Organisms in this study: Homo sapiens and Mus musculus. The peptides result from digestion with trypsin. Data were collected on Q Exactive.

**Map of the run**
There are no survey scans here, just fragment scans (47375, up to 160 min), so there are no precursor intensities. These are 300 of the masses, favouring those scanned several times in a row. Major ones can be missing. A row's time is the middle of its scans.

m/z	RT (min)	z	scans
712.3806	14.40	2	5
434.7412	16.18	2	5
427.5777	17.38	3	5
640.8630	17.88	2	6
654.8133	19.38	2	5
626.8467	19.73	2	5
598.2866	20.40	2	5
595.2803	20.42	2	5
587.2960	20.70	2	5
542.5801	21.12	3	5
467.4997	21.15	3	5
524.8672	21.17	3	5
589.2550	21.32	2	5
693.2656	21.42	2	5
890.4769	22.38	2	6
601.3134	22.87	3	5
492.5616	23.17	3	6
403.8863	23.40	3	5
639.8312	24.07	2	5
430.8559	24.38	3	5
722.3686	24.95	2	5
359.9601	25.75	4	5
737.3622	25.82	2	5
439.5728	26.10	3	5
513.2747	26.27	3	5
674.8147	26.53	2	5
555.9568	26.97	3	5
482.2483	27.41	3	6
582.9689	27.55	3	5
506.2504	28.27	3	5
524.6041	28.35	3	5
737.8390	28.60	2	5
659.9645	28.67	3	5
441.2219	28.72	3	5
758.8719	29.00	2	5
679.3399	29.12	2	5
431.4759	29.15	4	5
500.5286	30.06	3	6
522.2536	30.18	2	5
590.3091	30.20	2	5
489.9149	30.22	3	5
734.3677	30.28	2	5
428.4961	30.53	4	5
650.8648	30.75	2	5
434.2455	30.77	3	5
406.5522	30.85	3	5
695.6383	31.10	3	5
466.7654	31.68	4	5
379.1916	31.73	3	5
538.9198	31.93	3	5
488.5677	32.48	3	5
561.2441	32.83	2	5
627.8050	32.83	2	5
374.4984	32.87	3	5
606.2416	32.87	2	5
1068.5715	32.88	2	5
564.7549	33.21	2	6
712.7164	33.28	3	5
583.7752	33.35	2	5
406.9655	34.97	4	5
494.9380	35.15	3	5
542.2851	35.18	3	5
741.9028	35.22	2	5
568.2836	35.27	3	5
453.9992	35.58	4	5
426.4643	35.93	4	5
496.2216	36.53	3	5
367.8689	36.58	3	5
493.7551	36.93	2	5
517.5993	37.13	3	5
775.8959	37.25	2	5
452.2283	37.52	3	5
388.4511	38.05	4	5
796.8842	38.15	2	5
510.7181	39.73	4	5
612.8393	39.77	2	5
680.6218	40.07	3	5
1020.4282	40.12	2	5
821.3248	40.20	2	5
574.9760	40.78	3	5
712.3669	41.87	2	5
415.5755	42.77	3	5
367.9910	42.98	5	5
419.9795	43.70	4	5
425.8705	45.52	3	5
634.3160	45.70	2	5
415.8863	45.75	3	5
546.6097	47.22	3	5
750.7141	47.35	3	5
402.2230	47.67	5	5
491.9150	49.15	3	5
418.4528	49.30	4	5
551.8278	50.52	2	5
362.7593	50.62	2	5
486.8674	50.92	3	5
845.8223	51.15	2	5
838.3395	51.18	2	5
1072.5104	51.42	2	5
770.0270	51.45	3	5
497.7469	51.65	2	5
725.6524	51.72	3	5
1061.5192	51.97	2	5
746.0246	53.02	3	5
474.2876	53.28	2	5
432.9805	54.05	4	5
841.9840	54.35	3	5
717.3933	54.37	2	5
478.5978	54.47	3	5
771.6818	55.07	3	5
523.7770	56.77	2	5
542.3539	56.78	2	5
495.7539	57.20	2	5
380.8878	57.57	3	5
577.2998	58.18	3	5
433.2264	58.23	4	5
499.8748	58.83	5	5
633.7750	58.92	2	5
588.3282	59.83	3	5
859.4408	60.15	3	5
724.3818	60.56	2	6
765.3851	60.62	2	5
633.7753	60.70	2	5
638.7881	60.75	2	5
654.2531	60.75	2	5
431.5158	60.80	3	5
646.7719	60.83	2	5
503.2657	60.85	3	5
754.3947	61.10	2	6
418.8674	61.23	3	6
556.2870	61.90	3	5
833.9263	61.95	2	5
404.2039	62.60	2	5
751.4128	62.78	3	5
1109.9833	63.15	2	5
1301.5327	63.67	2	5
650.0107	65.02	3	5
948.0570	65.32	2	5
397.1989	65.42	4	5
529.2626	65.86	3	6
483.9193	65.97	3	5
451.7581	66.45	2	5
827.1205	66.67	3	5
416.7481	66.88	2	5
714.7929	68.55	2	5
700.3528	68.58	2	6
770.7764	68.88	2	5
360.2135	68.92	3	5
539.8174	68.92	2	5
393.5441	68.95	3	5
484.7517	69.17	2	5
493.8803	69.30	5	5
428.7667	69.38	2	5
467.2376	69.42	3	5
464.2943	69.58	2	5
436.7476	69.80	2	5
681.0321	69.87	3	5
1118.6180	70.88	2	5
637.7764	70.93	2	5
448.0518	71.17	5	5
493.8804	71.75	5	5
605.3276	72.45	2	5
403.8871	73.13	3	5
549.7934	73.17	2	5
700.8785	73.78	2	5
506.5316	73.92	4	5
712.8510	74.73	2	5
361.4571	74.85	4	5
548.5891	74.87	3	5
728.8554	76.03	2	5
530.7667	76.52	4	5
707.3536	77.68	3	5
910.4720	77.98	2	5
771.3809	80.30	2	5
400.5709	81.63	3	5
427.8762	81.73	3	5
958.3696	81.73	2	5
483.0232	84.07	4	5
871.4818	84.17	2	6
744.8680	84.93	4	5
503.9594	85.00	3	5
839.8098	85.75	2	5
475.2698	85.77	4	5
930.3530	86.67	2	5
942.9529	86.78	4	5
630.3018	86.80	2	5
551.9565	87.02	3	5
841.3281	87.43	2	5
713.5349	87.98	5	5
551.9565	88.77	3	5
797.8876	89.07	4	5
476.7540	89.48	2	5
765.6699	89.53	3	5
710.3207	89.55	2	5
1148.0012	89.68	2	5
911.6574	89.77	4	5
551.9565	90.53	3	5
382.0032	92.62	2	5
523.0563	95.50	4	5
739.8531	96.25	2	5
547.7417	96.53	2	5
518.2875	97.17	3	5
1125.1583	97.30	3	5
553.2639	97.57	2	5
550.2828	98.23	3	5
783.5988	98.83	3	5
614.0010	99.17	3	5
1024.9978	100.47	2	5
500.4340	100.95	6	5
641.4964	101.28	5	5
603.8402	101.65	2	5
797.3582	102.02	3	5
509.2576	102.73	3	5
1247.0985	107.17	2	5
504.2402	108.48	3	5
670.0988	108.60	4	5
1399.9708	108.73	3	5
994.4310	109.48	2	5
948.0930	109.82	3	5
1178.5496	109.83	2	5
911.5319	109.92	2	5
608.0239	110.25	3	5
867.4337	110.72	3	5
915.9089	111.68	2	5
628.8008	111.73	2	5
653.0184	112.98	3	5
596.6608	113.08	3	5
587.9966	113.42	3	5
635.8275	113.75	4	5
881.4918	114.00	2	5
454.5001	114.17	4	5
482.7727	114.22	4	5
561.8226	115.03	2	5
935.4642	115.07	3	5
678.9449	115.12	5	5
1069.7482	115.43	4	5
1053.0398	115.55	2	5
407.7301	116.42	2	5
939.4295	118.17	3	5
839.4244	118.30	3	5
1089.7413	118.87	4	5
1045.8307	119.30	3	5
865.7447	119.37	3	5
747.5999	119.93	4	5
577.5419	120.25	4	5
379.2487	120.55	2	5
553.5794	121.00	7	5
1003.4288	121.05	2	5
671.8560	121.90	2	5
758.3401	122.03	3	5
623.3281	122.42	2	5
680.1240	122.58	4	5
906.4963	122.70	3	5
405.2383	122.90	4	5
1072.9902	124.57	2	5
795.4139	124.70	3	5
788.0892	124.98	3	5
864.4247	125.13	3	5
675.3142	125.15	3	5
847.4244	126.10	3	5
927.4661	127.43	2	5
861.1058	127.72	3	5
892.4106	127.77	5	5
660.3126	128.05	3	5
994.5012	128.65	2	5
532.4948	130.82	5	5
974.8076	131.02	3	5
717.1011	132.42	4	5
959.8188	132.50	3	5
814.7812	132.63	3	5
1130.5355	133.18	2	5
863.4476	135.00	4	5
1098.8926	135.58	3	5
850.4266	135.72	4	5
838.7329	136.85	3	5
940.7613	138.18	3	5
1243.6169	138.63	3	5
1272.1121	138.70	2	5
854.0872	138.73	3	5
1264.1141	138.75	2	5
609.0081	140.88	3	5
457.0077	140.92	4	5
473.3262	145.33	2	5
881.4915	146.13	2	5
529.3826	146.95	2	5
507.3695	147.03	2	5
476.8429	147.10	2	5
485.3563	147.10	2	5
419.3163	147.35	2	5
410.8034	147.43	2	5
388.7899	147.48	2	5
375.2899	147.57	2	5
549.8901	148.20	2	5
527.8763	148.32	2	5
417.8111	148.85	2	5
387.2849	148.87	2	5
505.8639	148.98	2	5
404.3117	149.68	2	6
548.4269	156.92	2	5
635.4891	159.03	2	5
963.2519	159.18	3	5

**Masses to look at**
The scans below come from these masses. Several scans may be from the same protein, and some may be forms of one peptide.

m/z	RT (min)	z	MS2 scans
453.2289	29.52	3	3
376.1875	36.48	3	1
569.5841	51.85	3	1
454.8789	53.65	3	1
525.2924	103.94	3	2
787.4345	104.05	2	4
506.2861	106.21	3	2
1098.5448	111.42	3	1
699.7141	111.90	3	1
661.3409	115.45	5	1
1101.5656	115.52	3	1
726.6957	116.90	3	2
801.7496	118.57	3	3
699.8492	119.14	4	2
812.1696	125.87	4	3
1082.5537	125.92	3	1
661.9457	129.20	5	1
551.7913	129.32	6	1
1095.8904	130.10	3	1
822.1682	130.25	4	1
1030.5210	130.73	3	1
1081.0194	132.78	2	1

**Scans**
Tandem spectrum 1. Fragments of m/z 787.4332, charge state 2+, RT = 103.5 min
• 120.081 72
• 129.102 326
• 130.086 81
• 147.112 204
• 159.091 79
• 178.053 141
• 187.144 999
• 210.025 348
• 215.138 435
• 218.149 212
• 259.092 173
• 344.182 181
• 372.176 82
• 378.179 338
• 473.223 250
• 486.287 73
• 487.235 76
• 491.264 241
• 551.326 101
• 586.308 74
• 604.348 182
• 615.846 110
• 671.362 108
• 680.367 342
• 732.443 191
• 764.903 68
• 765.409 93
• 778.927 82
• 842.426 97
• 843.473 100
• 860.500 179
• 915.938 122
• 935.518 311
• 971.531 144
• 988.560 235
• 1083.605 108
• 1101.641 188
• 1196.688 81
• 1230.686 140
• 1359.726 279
Annotation: {"147.11": "y1", "218.15": "y2", "378.18": "y3", "491.26": "y4", "604.35": "y5", "732.44": "y6", "860.50": "y7", "988.56": "y8", "1101.64": "y9", "551.33": "y9++", "1230.69": "y10", "615.85": "y10++", "1359.73": "y11", "680.37": "y11++", "215.14": "b2", "344.18": "b3", "473.22": "b4", "586.31": "b5", "842.43": "b7", "1083.61": "b9", "1196.69": "b10", "129.10": "y1-H2O", "130.09": "y1-NH3", "843.47": "y7-NH3", "971.53": "y8-NH3", "671.36": "y11-H2O++", "187.14": "a2", "778.93": "parent-NH3++", "259.09": "int. EE", "372.18": "int. IEE"}
Peptide call: TIEELQQKILC(cam)AK
Probability correct: 0.99
Other possibilities: none close

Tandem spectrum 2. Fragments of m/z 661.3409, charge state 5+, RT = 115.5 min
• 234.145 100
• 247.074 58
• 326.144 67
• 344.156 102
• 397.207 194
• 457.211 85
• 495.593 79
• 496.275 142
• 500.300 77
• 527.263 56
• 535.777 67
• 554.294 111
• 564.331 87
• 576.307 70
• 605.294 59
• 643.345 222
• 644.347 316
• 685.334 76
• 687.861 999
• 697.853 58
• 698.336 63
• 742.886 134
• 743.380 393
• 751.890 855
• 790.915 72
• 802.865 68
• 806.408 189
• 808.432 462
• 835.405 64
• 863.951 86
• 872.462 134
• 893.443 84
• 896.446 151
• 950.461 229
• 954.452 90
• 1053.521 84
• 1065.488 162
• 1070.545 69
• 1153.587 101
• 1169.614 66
Annotation: {"500.30": "y8++", "564.33": "y9++", "644.35": "y10++", "687.86": "y11++", "751.89": "y12++", "808.43": "y13++", "872.46": "y14++", "1070.55": "b9", "535.78": "b9++", "1169.61": "b10", "742.89": "y12-H2O++", "743.38": "y12-NH3++", "863.95": "y14-NH3++", "954.45": "b8-NH3", "1053.52": "b9-NH3", "527.26": "b9-NH3++", "576.31": "b10-H2O++", "835.41": "b15-H2O++"}
Peptide call: QTEELNKQVVSSSEQLQSC(cam)QAEIIELRR
Probability correct: 0.90
Other possibilities: none close

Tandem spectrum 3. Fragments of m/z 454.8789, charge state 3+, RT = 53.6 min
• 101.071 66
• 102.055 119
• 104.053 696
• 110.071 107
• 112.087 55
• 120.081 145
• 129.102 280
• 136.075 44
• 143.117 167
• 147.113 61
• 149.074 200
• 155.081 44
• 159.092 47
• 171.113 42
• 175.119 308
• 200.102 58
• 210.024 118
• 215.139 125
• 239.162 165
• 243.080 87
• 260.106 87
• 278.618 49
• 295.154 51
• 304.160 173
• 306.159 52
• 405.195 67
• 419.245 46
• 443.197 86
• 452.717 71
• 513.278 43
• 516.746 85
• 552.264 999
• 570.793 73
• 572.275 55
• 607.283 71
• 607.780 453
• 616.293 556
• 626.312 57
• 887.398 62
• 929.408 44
Annotation: {"175.12": "y1", "304.16": "y2", "295.15": "y4++", "452.72": "y6++", "516.75": "y7++", "552.26": "y8++", "616.29": "y9++", "260.11": "b2", "572.28": "y4-NH3", "887.40": "y6-NH3", "607.28": "y9-H2O++", "607.78": "y9-NH3++", "243.08": "b2-NH3", "200.10": "int. QA", "101.07": "imm. Q", "102.06": "imm. E", "104.05": "imm. M", "112.09": "imm. R-NH3", "159.09": "imm. W"}
Peptide call: MQAQWEREER
Probability correct: 0.99
Other possibilities: none close

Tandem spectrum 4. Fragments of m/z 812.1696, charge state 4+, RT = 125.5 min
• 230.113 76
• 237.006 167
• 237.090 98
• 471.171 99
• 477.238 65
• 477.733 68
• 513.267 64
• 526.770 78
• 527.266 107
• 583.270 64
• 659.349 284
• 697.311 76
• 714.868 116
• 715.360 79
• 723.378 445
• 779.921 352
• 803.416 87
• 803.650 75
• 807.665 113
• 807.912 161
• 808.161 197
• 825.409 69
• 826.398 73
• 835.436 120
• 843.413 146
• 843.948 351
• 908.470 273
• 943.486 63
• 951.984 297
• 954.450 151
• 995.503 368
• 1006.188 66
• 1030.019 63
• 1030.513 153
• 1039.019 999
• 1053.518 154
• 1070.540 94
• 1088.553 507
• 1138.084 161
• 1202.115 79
Relative to scan 2, this peptide measures about 57.02 Da lighter. Shared peaks include scan 2's b9. Shifted by that mass, divided by the ion's charge: scan 2's y11++ to 659.35, y12++ to 723.38, y13++ to 779.92, y14++ to 843.95.
Annotation: {"659.35": "y11++", "723.38": "y12++", "779.92": "y13++", "843.95": "y14++", "908.47": "y15++", "951.98": "y16++", "995.50": "y17++", "1039.02": "y18++", "1088.55": "y19++", "1138.08": "y20++", "1202.12": "y21++", "1006.19": "y26+++", "230.11": "b2", "843.41": "b7", "1070.54": "b9", "714.87": "y12-NH3++", "835.44": "y14-NH3++", "1030.02": "y18-H2O++", "1030.51": "y18-NH3++", "471.17": "b4-NH3", "583.27": "b5-H2O", "697.31": "b6-H2O", "825.41": "b7-H2O", "826.40": "b7-NH3", "954.45": "b8-NH3", "477.24": "b8-H2O++", "477.73": "b8-NH3++", "1053.52": "b9-NH3", "526.77": "b9-H2O++", "527.27": "b9-NH3++", "807.67": "parent-H2O++++", "807.91": "parent-NH3++++", "808.16": "parent-NH3++++ M+1"}
Peptide call: QTEELNKQVVSSSEQLQSCQAEIIELRR
Probability correct: 0.90
Other possibilities: none close

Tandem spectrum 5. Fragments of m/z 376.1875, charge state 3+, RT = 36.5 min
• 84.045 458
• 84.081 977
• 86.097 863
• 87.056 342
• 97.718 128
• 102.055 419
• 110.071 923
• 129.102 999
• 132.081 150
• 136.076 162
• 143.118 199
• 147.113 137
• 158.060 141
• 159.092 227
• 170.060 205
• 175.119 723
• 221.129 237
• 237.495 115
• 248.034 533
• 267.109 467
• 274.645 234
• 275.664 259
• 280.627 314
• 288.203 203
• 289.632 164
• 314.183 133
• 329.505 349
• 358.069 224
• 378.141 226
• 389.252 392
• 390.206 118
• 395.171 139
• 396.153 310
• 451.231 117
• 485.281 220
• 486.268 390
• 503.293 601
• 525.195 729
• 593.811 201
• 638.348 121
Annotation: {"175.12": "y1", "288.20": "y2", "389.25": "y3", "503.29": "y4", "267.11": "b2", "396.15": "b3", "525.20": "b4", "485.28": "y4-H2O", "486.27": "y4-NH3", "378.14": "b3-H2O", "84.05": "imm. E-H2O", "86.10": "imm. L/I", "87.06": "imm. N", "102.06": "imm. E", "110.07": "imm. H"}
Peptide call: HEEEVNTLR
Probability correct: 0.99
Other possibilities: none close

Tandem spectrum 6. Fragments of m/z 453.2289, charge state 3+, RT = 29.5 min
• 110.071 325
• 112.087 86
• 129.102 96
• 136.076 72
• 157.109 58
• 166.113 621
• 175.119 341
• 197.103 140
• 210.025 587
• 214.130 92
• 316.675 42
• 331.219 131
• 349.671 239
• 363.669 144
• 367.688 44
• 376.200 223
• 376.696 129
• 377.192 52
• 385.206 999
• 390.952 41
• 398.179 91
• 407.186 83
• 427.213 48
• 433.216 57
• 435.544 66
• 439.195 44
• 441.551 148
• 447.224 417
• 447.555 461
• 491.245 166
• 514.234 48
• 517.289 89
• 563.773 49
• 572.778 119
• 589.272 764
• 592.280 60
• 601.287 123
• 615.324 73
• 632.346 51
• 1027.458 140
Annotation: {"175.12": "y1", "331.22": "y2", "166.11": "y2++", "632.35": "y5", "316.68": "y5++", "385.21": "y6++", "491.25": "y8++", "572.78": "y9++", "214.13": "b2", "377.19": "b3", "589.27": "b5", "363.67": "b6++", "407.19": "b7++", "1027.46": "b9", "514.23": "b9++", "592.28": "b10++", "157.11": "y1-H2O", "615.32": "y5-NH3", "376.20": "y6-H2O++", "376.70": "y6-NH3++", "563.77": "y9-H2O++", "197.10": "b2-NH3", "398.18": "b7-H2O++", "447.22": "parent-H2O+++", "447.56": "parent-NH3+++", "439.20": "int. DHSV", "110.07": "imm. H", "112.09": "imm. R-NH3", "136.08": "imm. Y"}
Peptide call: GRYPDHSVDRR
Probability correct: 0.99
Other possibilities: none close

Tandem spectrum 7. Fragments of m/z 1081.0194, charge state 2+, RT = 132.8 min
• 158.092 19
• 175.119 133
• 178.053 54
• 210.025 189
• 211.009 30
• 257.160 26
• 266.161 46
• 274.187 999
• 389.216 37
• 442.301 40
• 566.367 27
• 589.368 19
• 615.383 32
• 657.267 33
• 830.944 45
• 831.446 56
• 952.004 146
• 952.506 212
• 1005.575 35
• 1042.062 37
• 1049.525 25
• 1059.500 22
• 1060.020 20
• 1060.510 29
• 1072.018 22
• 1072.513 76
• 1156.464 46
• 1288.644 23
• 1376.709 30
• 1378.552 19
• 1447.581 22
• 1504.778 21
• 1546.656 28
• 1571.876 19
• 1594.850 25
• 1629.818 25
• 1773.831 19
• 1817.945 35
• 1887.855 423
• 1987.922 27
Annotation: {"175.12": "y1", "274.19": "y2", "389.22": "y3", "615.38": "y5", "1005.58": "y8", "1376.71": "y11", "1504.78": "y12", "830.94": "y13++", "952.00": "y15++", "657.27": "b5", "1156.46": "b9", "1447.58": "b11", "1546.66": "b12", "1887.86": "b15", "158.09": "y1-NH3", "257.16": "y2-NH3", "1072.02": "parent-H2O++", "1072.51": "parent-NH3++", "831.45": "y13++ M+1", "952.51": "y15++ M+1"}
Peptide call: C(pyrocam)DLERQNQEYQVLLDVR
Probability correct: 0.75
Other possibilities: none of these [0.25]

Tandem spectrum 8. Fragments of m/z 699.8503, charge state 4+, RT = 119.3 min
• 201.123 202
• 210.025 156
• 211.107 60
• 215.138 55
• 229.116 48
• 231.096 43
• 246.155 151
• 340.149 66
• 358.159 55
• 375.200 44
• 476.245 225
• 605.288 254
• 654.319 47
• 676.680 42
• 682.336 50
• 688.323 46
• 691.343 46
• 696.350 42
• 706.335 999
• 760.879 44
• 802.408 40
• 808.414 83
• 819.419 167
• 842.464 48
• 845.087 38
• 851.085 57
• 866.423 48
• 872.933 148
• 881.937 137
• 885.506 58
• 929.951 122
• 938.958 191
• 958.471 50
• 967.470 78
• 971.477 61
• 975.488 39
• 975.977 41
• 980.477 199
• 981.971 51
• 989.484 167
Annotation: {"246.16": "y2", "375.20": "y3", "476.25": "y4", "605.29": "y5", "706.34": "y6", "819.42": "y7", "682.34": "y12++", "229.12": "b2", "358.16": "b3", "760.88": "b13++", "881.94": "b15++", "938.96": "b16++", "989.48": "b17++", "851.09": "b22+++", "688.32": "y6-H2O", "211.11": "b2-H2O", "340.15": "b3-H2O", "808.41": "b14-H2O++", "872.93": "b15-H2O++", "929.95": "b16-H2O++", "980.48": "b17-H2O++", "201.12": "a2", "215.14": "int. TL", "231.10": "int. TE"}
Peptide call: EVELQAQHNLRDSLENTLTETEAR
Probability correct: 0.99
Other possibilities: none close

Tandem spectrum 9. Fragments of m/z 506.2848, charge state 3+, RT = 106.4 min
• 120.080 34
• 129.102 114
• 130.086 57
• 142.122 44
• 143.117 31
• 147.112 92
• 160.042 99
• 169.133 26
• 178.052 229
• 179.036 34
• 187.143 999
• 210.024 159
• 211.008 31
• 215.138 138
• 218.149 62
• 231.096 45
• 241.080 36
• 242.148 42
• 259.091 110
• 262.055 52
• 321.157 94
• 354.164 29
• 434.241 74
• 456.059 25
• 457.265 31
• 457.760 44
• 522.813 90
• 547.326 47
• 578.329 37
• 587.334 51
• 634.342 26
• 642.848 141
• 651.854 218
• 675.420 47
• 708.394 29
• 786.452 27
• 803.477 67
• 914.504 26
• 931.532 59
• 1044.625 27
Relative to scan 1, this peptide measures about 57.02 Da lighter. Shared peaks include that scan's b2, y1 and y2. Shifted by that mass: scan 1's y3 to 321.16, y4 to 434.24, y5 to 547.33, y6 to 675.42, y7 to 803.48.
Annotation: {"147.11": "y1", "218.15": "y2", "321.16": "y3", "434.24": "y4", "547.33": "y5", "675.42": "y6", "803.48": "y7", "931.53": "y8", "1044.63": "y9", "522.81": "y9++", "587.33": "y10++", "651.85": "y11++", "708.39": "y12++", "215.14": "b2", "129.10": "y1-H2O", "130.09": "y1-NH3", "786.45": "y7-NH3", "914.50": "y8-NH3", "457.76": "y8-NH3++", "578.33": "y10-H2O++", "642.85": "y11-H2O++", "187.14": "a2", "231.10": "int. EE-CO", "241.08": "int. EE-H2O", "242.15": "int. LQ", "259.09": "int. EE"}
Peptide call: TIEELQQKILCAK
Probability correct: 0.99
Other possibilities: none close

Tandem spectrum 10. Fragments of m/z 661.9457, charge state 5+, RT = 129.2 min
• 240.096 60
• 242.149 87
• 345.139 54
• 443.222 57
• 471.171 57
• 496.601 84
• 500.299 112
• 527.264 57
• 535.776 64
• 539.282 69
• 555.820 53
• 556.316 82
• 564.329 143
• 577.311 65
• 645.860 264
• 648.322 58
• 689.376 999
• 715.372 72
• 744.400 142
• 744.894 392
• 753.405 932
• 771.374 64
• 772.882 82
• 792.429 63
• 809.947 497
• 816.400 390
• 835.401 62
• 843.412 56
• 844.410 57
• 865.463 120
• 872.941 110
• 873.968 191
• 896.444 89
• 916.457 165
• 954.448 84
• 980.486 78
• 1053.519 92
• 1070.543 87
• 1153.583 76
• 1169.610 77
Annotation: {"500.30": "y8++", "564.33": "y9++", "539.28": "y13+++", "980.49": "y16++", "843.41": "b7", "1070.54": "b9", "535.78": "b9++", "1169.61": "b10", "844.41": "b15++", "556.32": "y4-NH3", "555.82": "y9-NH3++", "471.17": "b4-NH3", "954.45": "b8-NH3", "1053.52": "b9-NH3", "527.26": "b9-NH3++", "771.37": "b14-H2O++", "835.40": "b15-H2O++", "345.14": "int. SEQ"}
Peptide call: QTEELNKQVVSSSEQLQSC(cam)QAEIIELRR selected as M+3
Probability correct: 0.85
Other possibilities: none of these [0.15]

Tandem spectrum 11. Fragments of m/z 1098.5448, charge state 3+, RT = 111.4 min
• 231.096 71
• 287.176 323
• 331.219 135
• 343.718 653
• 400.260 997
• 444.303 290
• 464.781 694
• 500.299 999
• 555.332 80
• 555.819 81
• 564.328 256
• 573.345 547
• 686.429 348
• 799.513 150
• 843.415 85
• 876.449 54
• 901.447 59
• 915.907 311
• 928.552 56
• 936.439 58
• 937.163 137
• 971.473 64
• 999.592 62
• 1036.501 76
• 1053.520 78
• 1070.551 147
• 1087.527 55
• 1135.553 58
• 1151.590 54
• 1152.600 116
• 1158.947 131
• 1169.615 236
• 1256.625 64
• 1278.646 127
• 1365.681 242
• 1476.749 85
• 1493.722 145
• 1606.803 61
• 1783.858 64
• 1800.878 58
Compared with scan 2, this peptide measures about 9.06 Da lighter. Recurring here: scan 2's b9, b10, y8++ and y9++.
Annotation: {"331.22": "y2", "444.30": "y3", "573.35": "y4", "287.18": "y4++", "686.43": "y5", "343.72": "y5++", "799.51": "y6", "400.26": "y6++", "928.55": "y7", "464.78": "y7++", "999.59": "y8", "500.30": "y8++", "564.33": "y9++", "1278.65": "y10", "1365.68": "y11", "1493.72": "y12", "1606.80": "y13", "843.42": "b7", "971.47": "b8", "1070.55": "b9", "1169.62": "b10", "1800.88": "b16", "555.33": "y4-H2O", "555.82": "y9-NH3++", "1053.52": "b9-NH3", "1151.59": "b10-H2O", "1783.86": "b16-NH3", "231.10": "int. TE"}
Peptide call: QTEELNKQVVSSSEQLQSC(triox)QAEIIELRR
Probability correct: 0.90
Other possibilities: none close

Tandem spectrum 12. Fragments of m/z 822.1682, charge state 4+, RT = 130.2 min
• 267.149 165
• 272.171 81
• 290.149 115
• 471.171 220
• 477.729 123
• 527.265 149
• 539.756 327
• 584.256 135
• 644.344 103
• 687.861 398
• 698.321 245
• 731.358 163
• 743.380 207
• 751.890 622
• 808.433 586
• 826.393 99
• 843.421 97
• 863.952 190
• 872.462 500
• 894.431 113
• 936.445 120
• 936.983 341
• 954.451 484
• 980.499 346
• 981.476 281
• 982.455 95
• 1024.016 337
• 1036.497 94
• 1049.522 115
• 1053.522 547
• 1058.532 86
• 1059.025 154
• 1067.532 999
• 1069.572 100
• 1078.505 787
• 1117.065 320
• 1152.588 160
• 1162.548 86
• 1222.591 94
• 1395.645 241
Relative to scan 2, this peptide measures about 17.02 Da lighter. The peaks in common include that scan's y10++, y11++, y12++, y13++ and y14++. Moved by the same mass, divided by the ion's charge: that scan's b9 to 1053.52, b9++ to 527.27, b10 to 1152.59.
Annotation: {"644.34": "y10++", "687.86": "y11++", "751.89": "y12++", "808.43": "y13++", "872.46": "y14++", "936.98": "y15++", "980.50": "y16++", "1024.02": "y17++", "1067.53": "y18++", "1117.07": "y19++", "471.17": "b4", "584.26": "b5", "826.39": "b7", "954.45": "b8", "477.73": "b8++", "1053.52": "b9", "527.27": "b9++", "1152.59": "b10", "743.38": "y12-NH3++", "863.95": "y14-NH3++", "1058.53": "y18-H2O++", "1059.03": "y18-NH3++", "936.45": "b8-H2O", "1036.50": "b9-NH3", "1222.59": "b11-NH3"}
Peptide call: (pyro)-QTEELNKQVVSSSEQLQSC(cam)QAEIIELRR
Probability correct: 0.99
Other possibilities: none close

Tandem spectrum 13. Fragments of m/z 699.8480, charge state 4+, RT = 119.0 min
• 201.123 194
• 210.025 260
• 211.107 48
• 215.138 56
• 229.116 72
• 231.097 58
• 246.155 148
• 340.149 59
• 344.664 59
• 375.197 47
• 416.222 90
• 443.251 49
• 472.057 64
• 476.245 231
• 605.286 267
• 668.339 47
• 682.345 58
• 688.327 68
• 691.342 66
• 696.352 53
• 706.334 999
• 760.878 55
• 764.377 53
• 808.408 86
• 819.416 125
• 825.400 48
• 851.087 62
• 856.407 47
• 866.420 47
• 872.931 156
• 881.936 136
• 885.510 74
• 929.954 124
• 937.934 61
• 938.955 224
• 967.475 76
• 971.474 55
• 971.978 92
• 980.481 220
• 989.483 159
Same precursor as scan 8 and at about the same time. Shared peaks include that scan's b16++, b17++, y2, y3, y4, y5, y6 and y7.
Annotation: {"246.16": "y2", "375.20": "y3", "476.25": "y4", "605.29": "y5", "706.33": "y6", "819.42": "y7", "229.12": "b2", "760.88": "b13++", "881.94": "b15++", "938.96": "b16++", "989.48": "b17++", "688.33": "y6-H2O", "344.66": "y6-H2O++", "211.11": "b2-H2O", "340.15": "b3-H2O", "808.41": "b14-H2O++", "872.93": "b15-H2O++", "929.95": "b16-H2O++", "980.48": "b17-H2O++", "201.12": "a2", "215.14": "int. TL", "231.10": "int. TE"}
Peptide call: EVELQAQHNLRDSLENTLTETEAR
Probability correct: 0.90
Other possibilities: none close

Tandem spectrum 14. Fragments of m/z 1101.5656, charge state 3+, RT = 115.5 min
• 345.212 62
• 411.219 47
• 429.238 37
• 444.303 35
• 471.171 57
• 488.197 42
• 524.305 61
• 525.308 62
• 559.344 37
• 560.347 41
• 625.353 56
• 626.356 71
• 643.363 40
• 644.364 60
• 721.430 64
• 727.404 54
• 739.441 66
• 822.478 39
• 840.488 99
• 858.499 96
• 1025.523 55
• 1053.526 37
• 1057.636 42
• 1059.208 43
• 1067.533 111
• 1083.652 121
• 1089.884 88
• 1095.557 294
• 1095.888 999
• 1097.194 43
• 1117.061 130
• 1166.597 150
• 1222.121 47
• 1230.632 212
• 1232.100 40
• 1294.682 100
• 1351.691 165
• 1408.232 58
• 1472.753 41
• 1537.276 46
Against scan 4, the neutral mass is about 57.03 Da heavier. Shifted by that mass, divided by the ion's charge: scan 4's y18++ to 1067.53, y19++ to 1117.06, y20++ to 1166.60, y21++ to 1230.63.
Annotation: {"444.30": "y3", "1067.53": "y18++", "1117.06": "y19++", "1166.60": "y20++", "1230.63": "y21++", "1294.68": "y22++", "1351.69": "y23++", "1408.23": "y24++", "1472.75": "y25++", "1537.28": "y26++", "488.20": "b4", "1222.12": "y21-NH3++", "471.17": "b4-NH3", "1053.53": "b9-NH3", "1095.56": "parent-H2O+++", "1095.89": "parent-NH3+++"}
Peptide call: QTEELNKQVVSSSEQLQSC(cam)QAEIIELRR
Probability correct: 0.90
Other possibilities: none close

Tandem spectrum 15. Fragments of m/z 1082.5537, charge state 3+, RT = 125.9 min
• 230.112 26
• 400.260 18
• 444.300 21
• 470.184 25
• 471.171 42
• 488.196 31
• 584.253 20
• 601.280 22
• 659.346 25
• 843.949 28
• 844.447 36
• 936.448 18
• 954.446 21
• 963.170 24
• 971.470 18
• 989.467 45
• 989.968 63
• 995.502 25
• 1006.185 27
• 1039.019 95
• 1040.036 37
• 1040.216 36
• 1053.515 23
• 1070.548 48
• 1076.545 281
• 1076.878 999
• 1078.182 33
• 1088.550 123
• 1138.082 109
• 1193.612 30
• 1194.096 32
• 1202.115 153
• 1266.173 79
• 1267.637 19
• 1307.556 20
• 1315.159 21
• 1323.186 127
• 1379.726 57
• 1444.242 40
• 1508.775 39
The same neutral mass as scan 4, in a different charge state and at about the same time. Recurring here: scan 4's y11++, y14++, y17++, y18++, y19++, y20++, y21++ and y26+++.
Annotation: {"444.30": "y3", "400.26": "y6++", "659.35": "y11++", "843.95": "y14++", "995.50": "y17++", "1039.02": "y18++", "1088.55": "y19++", "1138.08": "y20++", "1202.12": "y21++", "1266.17": "y22++", "1323.19": "y23++", "1379.73": "y24++", "1444.24": "y25++", "963.17": "y25+++", "1508.78": "y26++", "1006.19": "y26+++", "230.11": "b2", "488.20": "b4", "601.28": "b5", "971.47": "b8", "1070.55": "b9", "1193.61": "y21-NH3++", "470.18": "b4-H2O", "471.17": "b4-NH3", "584.25": "b5-NH3", "954.45": "b8-NH3", "1053.52": "b9-NH3", "1076.55": "parent-H2O+++", "1076.88": "parent-NH3+++", "844.45": "y14++ M+1"}
Peptide call: QTEELNKQVVSSSEQLQSCQAEIIELRR
Probability correct: 0.99
Other possibilities: none close

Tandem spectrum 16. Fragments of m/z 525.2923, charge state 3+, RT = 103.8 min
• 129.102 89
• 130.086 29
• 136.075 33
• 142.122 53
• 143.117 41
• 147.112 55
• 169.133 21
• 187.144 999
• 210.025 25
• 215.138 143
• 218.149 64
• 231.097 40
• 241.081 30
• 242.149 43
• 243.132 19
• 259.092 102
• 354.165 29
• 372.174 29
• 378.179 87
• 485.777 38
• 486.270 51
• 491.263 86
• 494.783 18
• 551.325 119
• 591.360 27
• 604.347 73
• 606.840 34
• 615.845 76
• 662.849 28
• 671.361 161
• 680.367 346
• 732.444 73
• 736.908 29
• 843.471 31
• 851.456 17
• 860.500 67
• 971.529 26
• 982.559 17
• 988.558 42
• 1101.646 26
Same neutral mass as scan 1, at another charge and at about the same time. Shared peaks include scan 1's y5, y6, y7, y8, y9, y9++, y10++ and y11++.
Annotation: {"147.11": "y1", "218.15": "y2", "378.18": "y3", "491.26": "y4", "604.35": "y5", "732.44": "y6", "860.50": "y7", "988.56": "y8", "494.78": "y8++", "1101.65": "y9", "551.33": "y9++", "615.85": "y10++", "680.37": "y11++", "736.91": "y12++", "215.14": "b2", "129.10": "y1-H2O", "130.09": "y1-NH3", "843.47": "y7-NH3", "971.53": "y8-NH3", "486.27": "y8-NH3++", "606.84": "y10-H2O++", "671.36": "y11-H2O++", "187.14": "a2", "231.10": "int. EE-CO", "241.08": "int. EE-H2O", "242.15": "int. LQ", "243.13": "int. IE", "259.09": "int. EE", "354.17": "int. IEE-H2O", "372.17": "int. IEE"}
Peptide call: TIEELQQKILC(cam)AK
Probability correct: 0.99
Other possibilities: none close

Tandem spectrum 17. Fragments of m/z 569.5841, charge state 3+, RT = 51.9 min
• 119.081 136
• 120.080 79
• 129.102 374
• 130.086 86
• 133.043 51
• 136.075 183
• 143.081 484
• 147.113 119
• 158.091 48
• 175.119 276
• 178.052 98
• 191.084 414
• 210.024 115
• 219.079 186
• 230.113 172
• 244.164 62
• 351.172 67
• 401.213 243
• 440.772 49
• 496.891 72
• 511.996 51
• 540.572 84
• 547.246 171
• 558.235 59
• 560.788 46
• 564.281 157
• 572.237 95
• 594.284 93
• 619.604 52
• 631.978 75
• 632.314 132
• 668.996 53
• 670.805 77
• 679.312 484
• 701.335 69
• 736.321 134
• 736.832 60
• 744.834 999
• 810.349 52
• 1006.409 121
Annotation: {"175.12": "y1", "401.21": "y3", "564.28": "y4", "701.34": "y5", "351.17": "y5++", "679.31": "y11++", "744.83": "y12++", "496.89": "y12+++", "810.35": "y13++", "540.57": "y13+++", "219.08": "b2", "1006.41": "b9", "572.24": "b10++", "158.09": "y1-NH3", "547.25": "y4-NH3", "670.81": "y11-NH3++", "736.32": "y12-NH3++", "191.08": "a2", "136.08": "imm. Y"}
Peptide call: SMMGEREGQHYPER
Probability correct: 0.99
Other possibilities: none close

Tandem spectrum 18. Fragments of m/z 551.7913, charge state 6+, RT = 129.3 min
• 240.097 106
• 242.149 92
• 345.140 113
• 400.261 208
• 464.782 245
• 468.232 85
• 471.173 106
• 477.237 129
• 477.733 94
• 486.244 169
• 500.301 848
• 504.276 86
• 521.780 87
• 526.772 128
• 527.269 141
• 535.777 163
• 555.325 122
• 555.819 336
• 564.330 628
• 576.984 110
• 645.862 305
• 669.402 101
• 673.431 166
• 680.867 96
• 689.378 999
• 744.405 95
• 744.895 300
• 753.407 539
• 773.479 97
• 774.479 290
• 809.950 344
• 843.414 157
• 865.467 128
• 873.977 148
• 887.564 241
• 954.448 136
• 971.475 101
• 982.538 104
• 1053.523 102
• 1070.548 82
Annotation: {"400.26": "y6++", "464.78": "y7++", "500.30": "y8++", "564.33": "y9++", "843.41": "b7", "971.48": "b8", "486.24": "b8++", "1070.55": "b9", "535.78": "b9++", "669.40": "y5-NH3", "555.82": "y9-NH3++", "471.17": "b4-NH3", "954.45": "b8-NH3", "477.24": "b8-H2O++", "477.73": "b8-NH3++", "1053.52": "b9-NH3", "526.77": "b9-H2O++", "527.27": "b9-NH3++", "242.15": "int. QL", "345.14": "int. SEQ"}
Peptide call: QTEELNKQVVSSSEQLQSC(cam)QAEIIELRR selected as M+3
Probability correct: 0.85
Other possibilities: none of these [0.15]

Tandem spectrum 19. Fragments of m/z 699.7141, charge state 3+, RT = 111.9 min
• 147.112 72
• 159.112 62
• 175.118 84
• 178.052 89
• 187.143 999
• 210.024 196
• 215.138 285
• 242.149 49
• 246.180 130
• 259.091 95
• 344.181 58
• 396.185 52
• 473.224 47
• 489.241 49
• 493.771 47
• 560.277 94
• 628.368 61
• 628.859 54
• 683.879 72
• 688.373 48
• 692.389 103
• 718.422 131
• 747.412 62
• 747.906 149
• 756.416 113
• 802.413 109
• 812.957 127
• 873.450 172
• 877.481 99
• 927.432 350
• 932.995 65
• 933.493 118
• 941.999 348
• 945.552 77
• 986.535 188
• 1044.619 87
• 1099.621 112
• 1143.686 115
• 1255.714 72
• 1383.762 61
Annotation: none made
Peptide call: unknown

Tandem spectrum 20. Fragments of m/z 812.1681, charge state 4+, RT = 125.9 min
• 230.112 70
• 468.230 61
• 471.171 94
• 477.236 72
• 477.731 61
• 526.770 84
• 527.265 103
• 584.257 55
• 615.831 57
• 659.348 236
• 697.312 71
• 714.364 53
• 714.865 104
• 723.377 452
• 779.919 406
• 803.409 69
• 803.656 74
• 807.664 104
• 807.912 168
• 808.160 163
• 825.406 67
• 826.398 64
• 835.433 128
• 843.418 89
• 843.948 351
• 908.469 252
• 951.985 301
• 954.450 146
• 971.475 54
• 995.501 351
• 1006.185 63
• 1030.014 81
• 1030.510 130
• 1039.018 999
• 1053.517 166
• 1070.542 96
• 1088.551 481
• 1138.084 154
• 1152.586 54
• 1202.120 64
The same neutral mass as scan 15, at another charge and at about the same time. Recurring here: that scan's y11++, y14++, y17++, y18++, y19++, y20++, y21++ and y26+++.
Annotation: {"615.83": "y10++", "659.35": "y11++", "723.38": "y12++", "779.92": "y13++", "843.95": "y14++", "908.47": "y15++", "951.99": "y16++", "995.50": "y17++", "1039.02": "y18++", "1088.55": "y19++", "1138.08": "y20++", "1202.12": "y21++", "1006.19": "y26+++", "230.11": "b2", "843.42": "b7", "971.48": "b8", "1070.54": "b9", "714.87": "y12-NH3++", "835.43": "y14-NH3++", "1030.01": "y18-H2O++", "1030.51": "y18-NH3++", "471.17": "b4-NH3", "584.26": "b5-NH3", "697.31": "b6-H2O", "825.41": "b7-H2O", "826.40": "b7-NH3", "954.45": "b8-NH3", "477.24": "b8-H2O++", "477.73": "b8-NH3++", "1053.52": "b9-NH3", "526.77": "b9-H2O++", "527.27": "b9-NH3++", "1152.59": "b10-NH3", "807.66": "parent-H2O++++", "807.91": "parent-NH3++++", "808.16": "parent-NH3++++ M+1"}
Peptide call: QTEELNKQVVSSSEQLQSCQAEIIELRR
Probability correct: 0.90
Other possibilities: none close

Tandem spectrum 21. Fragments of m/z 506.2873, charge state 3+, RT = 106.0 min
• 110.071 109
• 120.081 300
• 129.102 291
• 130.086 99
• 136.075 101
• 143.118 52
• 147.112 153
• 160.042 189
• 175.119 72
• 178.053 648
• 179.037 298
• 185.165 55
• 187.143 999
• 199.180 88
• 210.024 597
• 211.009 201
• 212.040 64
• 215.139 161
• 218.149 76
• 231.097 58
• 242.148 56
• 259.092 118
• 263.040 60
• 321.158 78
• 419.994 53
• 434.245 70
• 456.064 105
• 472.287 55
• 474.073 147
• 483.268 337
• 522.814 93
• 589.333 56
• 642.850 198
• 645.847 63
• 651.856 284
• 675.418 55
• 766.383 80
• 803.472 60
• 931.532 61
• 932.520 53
Same precursor as scan 9 and at about the same time. Shared peaks include scan 9's y2, y3, y4, y6, y7, y8, y9++ and y11++.
Annotation: {"147.11": "y1", "218.15": "y2", "321.16": "y3", "434.25": "y4", "675.42": "y6", "803.47": "y7", "931.53": "y8", "522.81": "y9++", "651.86": "y11++", "215.14": "b2", "129.10": "y1-H2O", "130.09": "y1-NH3", "642.85": "y11-H2O++", "187.14": "a2"}
Peptide call: TIEELQQKILCAK
Probability correct: 0.99
Other possibilities: none close

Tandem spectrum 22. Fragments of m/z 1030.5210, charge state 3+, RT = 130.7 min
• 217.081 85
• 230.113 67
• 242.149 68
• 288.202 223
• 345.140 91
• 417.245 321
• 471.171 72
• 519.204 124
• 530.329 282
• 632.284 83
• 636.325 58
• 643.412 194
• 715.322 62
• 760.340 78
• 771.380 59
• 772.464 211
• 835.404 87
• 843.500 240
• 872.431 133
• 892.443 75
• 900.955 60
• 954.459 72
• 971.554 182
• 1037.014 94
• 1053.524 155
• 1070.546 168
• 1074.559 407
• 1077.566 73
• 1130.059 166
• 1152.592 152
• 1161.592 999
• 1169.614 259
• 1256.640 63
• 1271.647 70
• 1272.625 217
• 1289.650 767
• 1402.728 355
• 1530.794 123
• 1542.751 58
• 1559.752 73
Compared with scan 15, this peptide measures about 156.10 Da lighter. Recurring here: scan 15's b2 and b9. Shifted by that mass: scan 15's y3 to 288.20 (y2 here).
Annotation: {"288.20": "y2", "417.25": "y3", "530.33": "y4", "643.41": "y5", "843.50": "y7", "971.55": "y8", "1074.56": "y9", "1161.59": "y10", "1289.65": "y11", "1402.73": "y12", "1530.79": "y13", "230.11": "b2", "715.32": "b6", "1070.55": "b9", "1169.61": "b10", "1256.64": "b11", "1559.75": "b14", "900.96": "b16++", "1271.65": "y11-H2O", "1272.63": "y11-NH3", "636.33": "y11-H2O++", "471.17": "b4-NH3", "954.46": "b8-NH3", "1053.52": "b9-NH3", "1152.59": "b10-NH3", "771.38": "b14-H2O++", "835.40": "b15-H2O++", "892.44": "b16-NH3++", "217.08": "int. SE", "242.15": "int. QL", "345.14": "int. SEQ"}
Peptide call: QTEELNKQVVSSSEQLQSCQAEIIELR
Probability correct: 0.99
Other possibilities: none close

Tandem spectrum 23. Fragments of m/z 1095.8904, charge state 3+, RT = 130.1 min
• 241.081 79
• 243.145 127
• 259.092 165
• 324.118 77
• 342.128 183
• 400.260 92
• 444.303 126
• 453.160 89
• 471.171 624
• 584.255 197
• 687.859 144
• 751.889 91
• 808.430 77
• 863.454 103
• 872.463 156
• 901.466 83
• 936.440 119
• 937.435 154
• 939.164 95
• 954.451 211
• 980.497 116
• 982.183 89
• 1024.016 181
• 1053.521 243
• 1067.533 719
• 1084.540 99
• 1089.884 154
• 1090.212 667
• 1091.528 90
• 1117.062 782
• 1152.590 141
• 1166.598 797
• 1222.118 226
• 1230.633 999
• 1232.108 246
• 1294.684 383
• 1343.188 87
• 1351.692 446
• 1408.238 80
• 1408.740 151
Same neutral mass as scan 12, in a different charge state and at about the same time. Recurring here: scan 12's y11++, y12++, y13++, y14++, y16++, y17++, y18++ and y19++.
Annotation: {"444.30": "y3", "400.26": "y6++", "687.86": "y11++", "751.89": "y12++", "808.43": "y13++", "872.46": "y14++", "980.50": "y16++", "1024.02": "y17++", "1067.53": "y18++", "1117.06": "y19++", "1166.60": "y20++", "1230.63": "y21++", "1294.68": "y22++", "1351.69": "y23++", "1408.24": "y24++", "342.13": "b3", "471.17": "b4", "584.26": "b5", "954.45": "b8", "1053.52": "b9", "1152.59": "b10", "863.45": "y14-H2O++", "1222.12": "y21-NH3++", "1343.19": "y23-NH3++", "324.12": "b3-H2O", "453.16": "b4-H2O", "936.44": "b8-H2O", "1089.88": "parent-H2O+++", "1090.21": "parent-NH3+++", "241.08": "int. EE-H2O", "243.15": "int. NK", "259.09": "int. EE", "1408.74": "y24++ M+1"}
Peptide call: (pyro)-QTEELNKQVVSSSEQLQSC(cam)QAEIIELRR
Probability correct: 0.90
Other possibilities: none close

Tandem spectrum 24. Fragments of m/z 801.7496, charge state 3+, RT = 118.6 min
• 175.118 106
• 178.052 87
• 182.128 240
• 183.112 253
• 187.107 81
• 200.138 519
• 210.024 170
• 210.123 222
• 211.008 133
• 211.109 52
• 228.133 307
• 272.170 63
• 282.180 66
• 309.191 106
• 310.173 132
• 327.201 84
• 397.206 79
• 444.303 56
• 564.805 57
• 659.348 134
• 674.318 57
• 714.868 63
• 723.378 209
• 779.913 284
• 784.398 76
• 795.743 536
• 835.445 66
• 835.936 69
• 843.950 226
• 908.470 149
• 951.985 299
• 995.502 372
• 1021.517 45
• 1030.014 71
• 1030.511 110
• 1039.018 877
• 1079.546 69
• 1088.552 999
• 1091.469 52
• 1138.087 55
Compared with scan 15, the neutral mass is about 842.41 Da lighter. The peaks in common include scan 15's y3, y11++, y14++, y17++, y18++, y19++ and y20++. Moved by the same mass: scan 15's b9 to 228.13 (b2 here).
Annotation: {"175.12": "y1", "444.30": "y3", "659.35": "y11++", "723.38": "y12++", "779.91": "y13++", "843.95": "y14++", "908.47": "y15++", "951.99": "y16++", "995.50": "y17++", "1039.02": "y18++", "1088.55": "y19++", "1138.09": "y20++", "228.13": "b2", "327.20": "b3", "714.87": "y12-NH3++", "1030.01": "y18-H2O++", "1030.51": "y18-NH3++", "1079.55": "y19-H2O++", "210.12": "b2-H2O", "211.11": "b2-NH3", "309.19": "b3-H2O", "310.17": "b3-NH3", "397.21": "b4-NH3", "200.14": "a2", "795.74": "parent-H2O+++", "187.11": "int. VS"}
Peptide call: QVVSSSEQLQSCQAEIIELRR
Probability correct: 0.99
Other possibilities: none close

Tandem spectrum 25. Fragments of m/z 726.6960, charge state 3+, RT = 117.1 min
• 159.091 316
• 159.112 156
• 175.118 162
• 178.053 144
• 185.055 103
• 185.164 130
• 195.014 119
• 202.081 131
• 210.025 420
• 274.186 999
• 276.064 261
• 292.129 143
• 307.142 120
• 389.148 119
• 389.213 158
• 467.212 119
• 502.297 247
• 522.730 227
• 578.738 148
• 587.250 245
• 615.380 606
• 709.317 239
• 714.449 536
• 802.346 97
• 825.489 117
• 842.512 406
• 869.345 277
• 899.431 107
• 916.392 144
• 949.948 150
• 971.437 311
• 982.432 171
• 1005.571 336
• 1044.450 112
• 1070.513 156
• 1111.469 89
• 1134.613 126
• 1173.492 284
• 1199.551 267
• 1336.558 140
Annotation: {"175.12": "y1", "274.19": "y2", "389.21": "y3", "502.30": "y4", "615.38": "y5", "714.45": "y6", "842.51": "y7", "1005.57": "y8", "1134.61": "y9", "276.06": "b2", "389.15": "b3", "802.35": "b6", "916.39": "b7", "1044.45": "b8", "522.73": "b8++", "1173.49": "b9", "587.25": "b9++", "1336.56": "b10", "578.74": "b9-NH3++", "292.13": "int. YQ"}
Peptide call: C(cam)DLERQNQEYQVLLDVR
Probability correct: 0.90
Other possibilities: none close
Probably co-isolated: VLNDRDEEVELC(cam)SSVEC(cam)K/3 at m/z 727.67, with y2 307.14, y6 709.32, y7 869.35, b8 971.44, y8 982.43, b9 1070.51, y9 1111.47, b10 1199.55

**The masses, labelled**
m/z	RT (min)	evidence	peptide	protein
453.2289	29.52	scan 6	GRYPDHSVDRR	SAFB
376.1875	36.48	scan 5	HEEEVNTLR	KRT34 of Homo sapiens (or a close relative), a contaminant
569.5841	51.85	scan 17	SMMGEREGQHYPER	SAFB
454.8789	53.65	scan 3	MQAQWEREER	SAFB
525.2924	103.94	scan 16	TIEELQQKILC(cam)AK	KRT34 of Homo sapiens (or a close relative), a contaminant
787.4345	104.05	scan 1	TIEELQQKILC(cam)AK	KRT34 of Homo sapiens (or a close relative), a contaminant
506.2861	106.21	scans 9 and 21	TIEELQQKILCAK	KRT34 of Homo sapiens (or a close relative), a contaminant
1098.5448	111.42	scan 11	QTEELNKQVVSSSEQLQSC(triox)QAEIIELRR	KRT34 of Homo sapiens (or a close relative), a contaminant
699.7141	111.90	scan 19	unassigned	-
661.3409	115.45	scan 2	QTEELNKQVVSSSEQLQSC(cam)QAEIIELRR	KRT34 of Homo sapiens (or a close relative), a contaminant
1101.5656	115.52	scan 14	QTEELNKQVVSSSEQLQSC(cam)QAEIIELRR	KRT34 of Homo sapiens (or a close relative), a contaminant
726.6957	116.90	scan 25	C(cam)DLERQNQEYQVLLDVR	KRT34 of Homo sapiens (or a close relative), a contaminant
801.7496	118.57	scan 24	QVVSSSEQLQSCQAEIIELRR	KRT34 of Homo sapiens (or a close relative), a contaminant
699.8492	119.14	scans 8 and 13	EVELQAQHNLRDSLENTLTETEAR	-
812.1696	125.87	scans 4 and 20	QTEELNKQVVSSSEQLQSCQAEIIELRR	KRT34 of Homo sapiens (or a close relative), a contaminant
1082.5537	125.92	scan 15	QTEELNKQVVSSSEQLQSCQAEIIELRR	KRT34 of Homo sapiens (or a close relative), a contaminant
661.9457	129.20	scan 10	QTEELNKQVVSSSEQLQSC(cam)QAEIIELRR selected as M+3	KRT34 of Homo sapiens (or a close relative), a contaminant
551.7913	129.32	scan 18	QTEELNKQVVSSSEQLQSC(cam)QAEIIELRR selected as M+3	KRT34 of Homo sapiens (or a close relative), a contaminant
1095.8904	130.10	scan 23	(pyro)-QTEELNKQVVSSSEQLQSC(cam)QAEIIELRR	KRT34 of Homo sapiens (or a close relative), a contaminant
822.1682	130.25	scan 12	(pyro)-QTEELNKQVVSSSEQLQSC(cam)QAEIIELRR	KRT34 of Homo sapiens (or a close relative), a contaminant
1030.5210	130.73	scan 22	QTEELNKQVVSSSEQLQSCQAEIIELR	KRT34 of Homo sapiens (or a close relative), a contaminant
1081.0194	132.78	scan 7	C(pyrocam)DLERQNQEYQVLLDVR (uncertain)	KRT34 of Homo sapiens (or a close relative), a contaminant, if the peptide is right

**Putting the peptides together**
- Scans 1, 2, 4, 5, 9, 10, 11, 12, 14, 15, 16, 18, 20, 21, 22, 23, 24 and 25: 6 peptides of Keratin, type I cuticular Ha4 (KRT34, O76011, Homo sapiens), a common contaminant. These scans cover residues 109-121, 194-202, 250-277 and 330-346 of its 394 residues. 4 of the peptides could also come from a close relative. Scan 7 may belong here too.
- Scans 3, 6 and 17: 3 peptides of Scaffold attachment factor B1 (SAFB, Q15424, Homo sapiens). These scans cover residues 633-642, 755-765 and 770-783 of its 915 residues.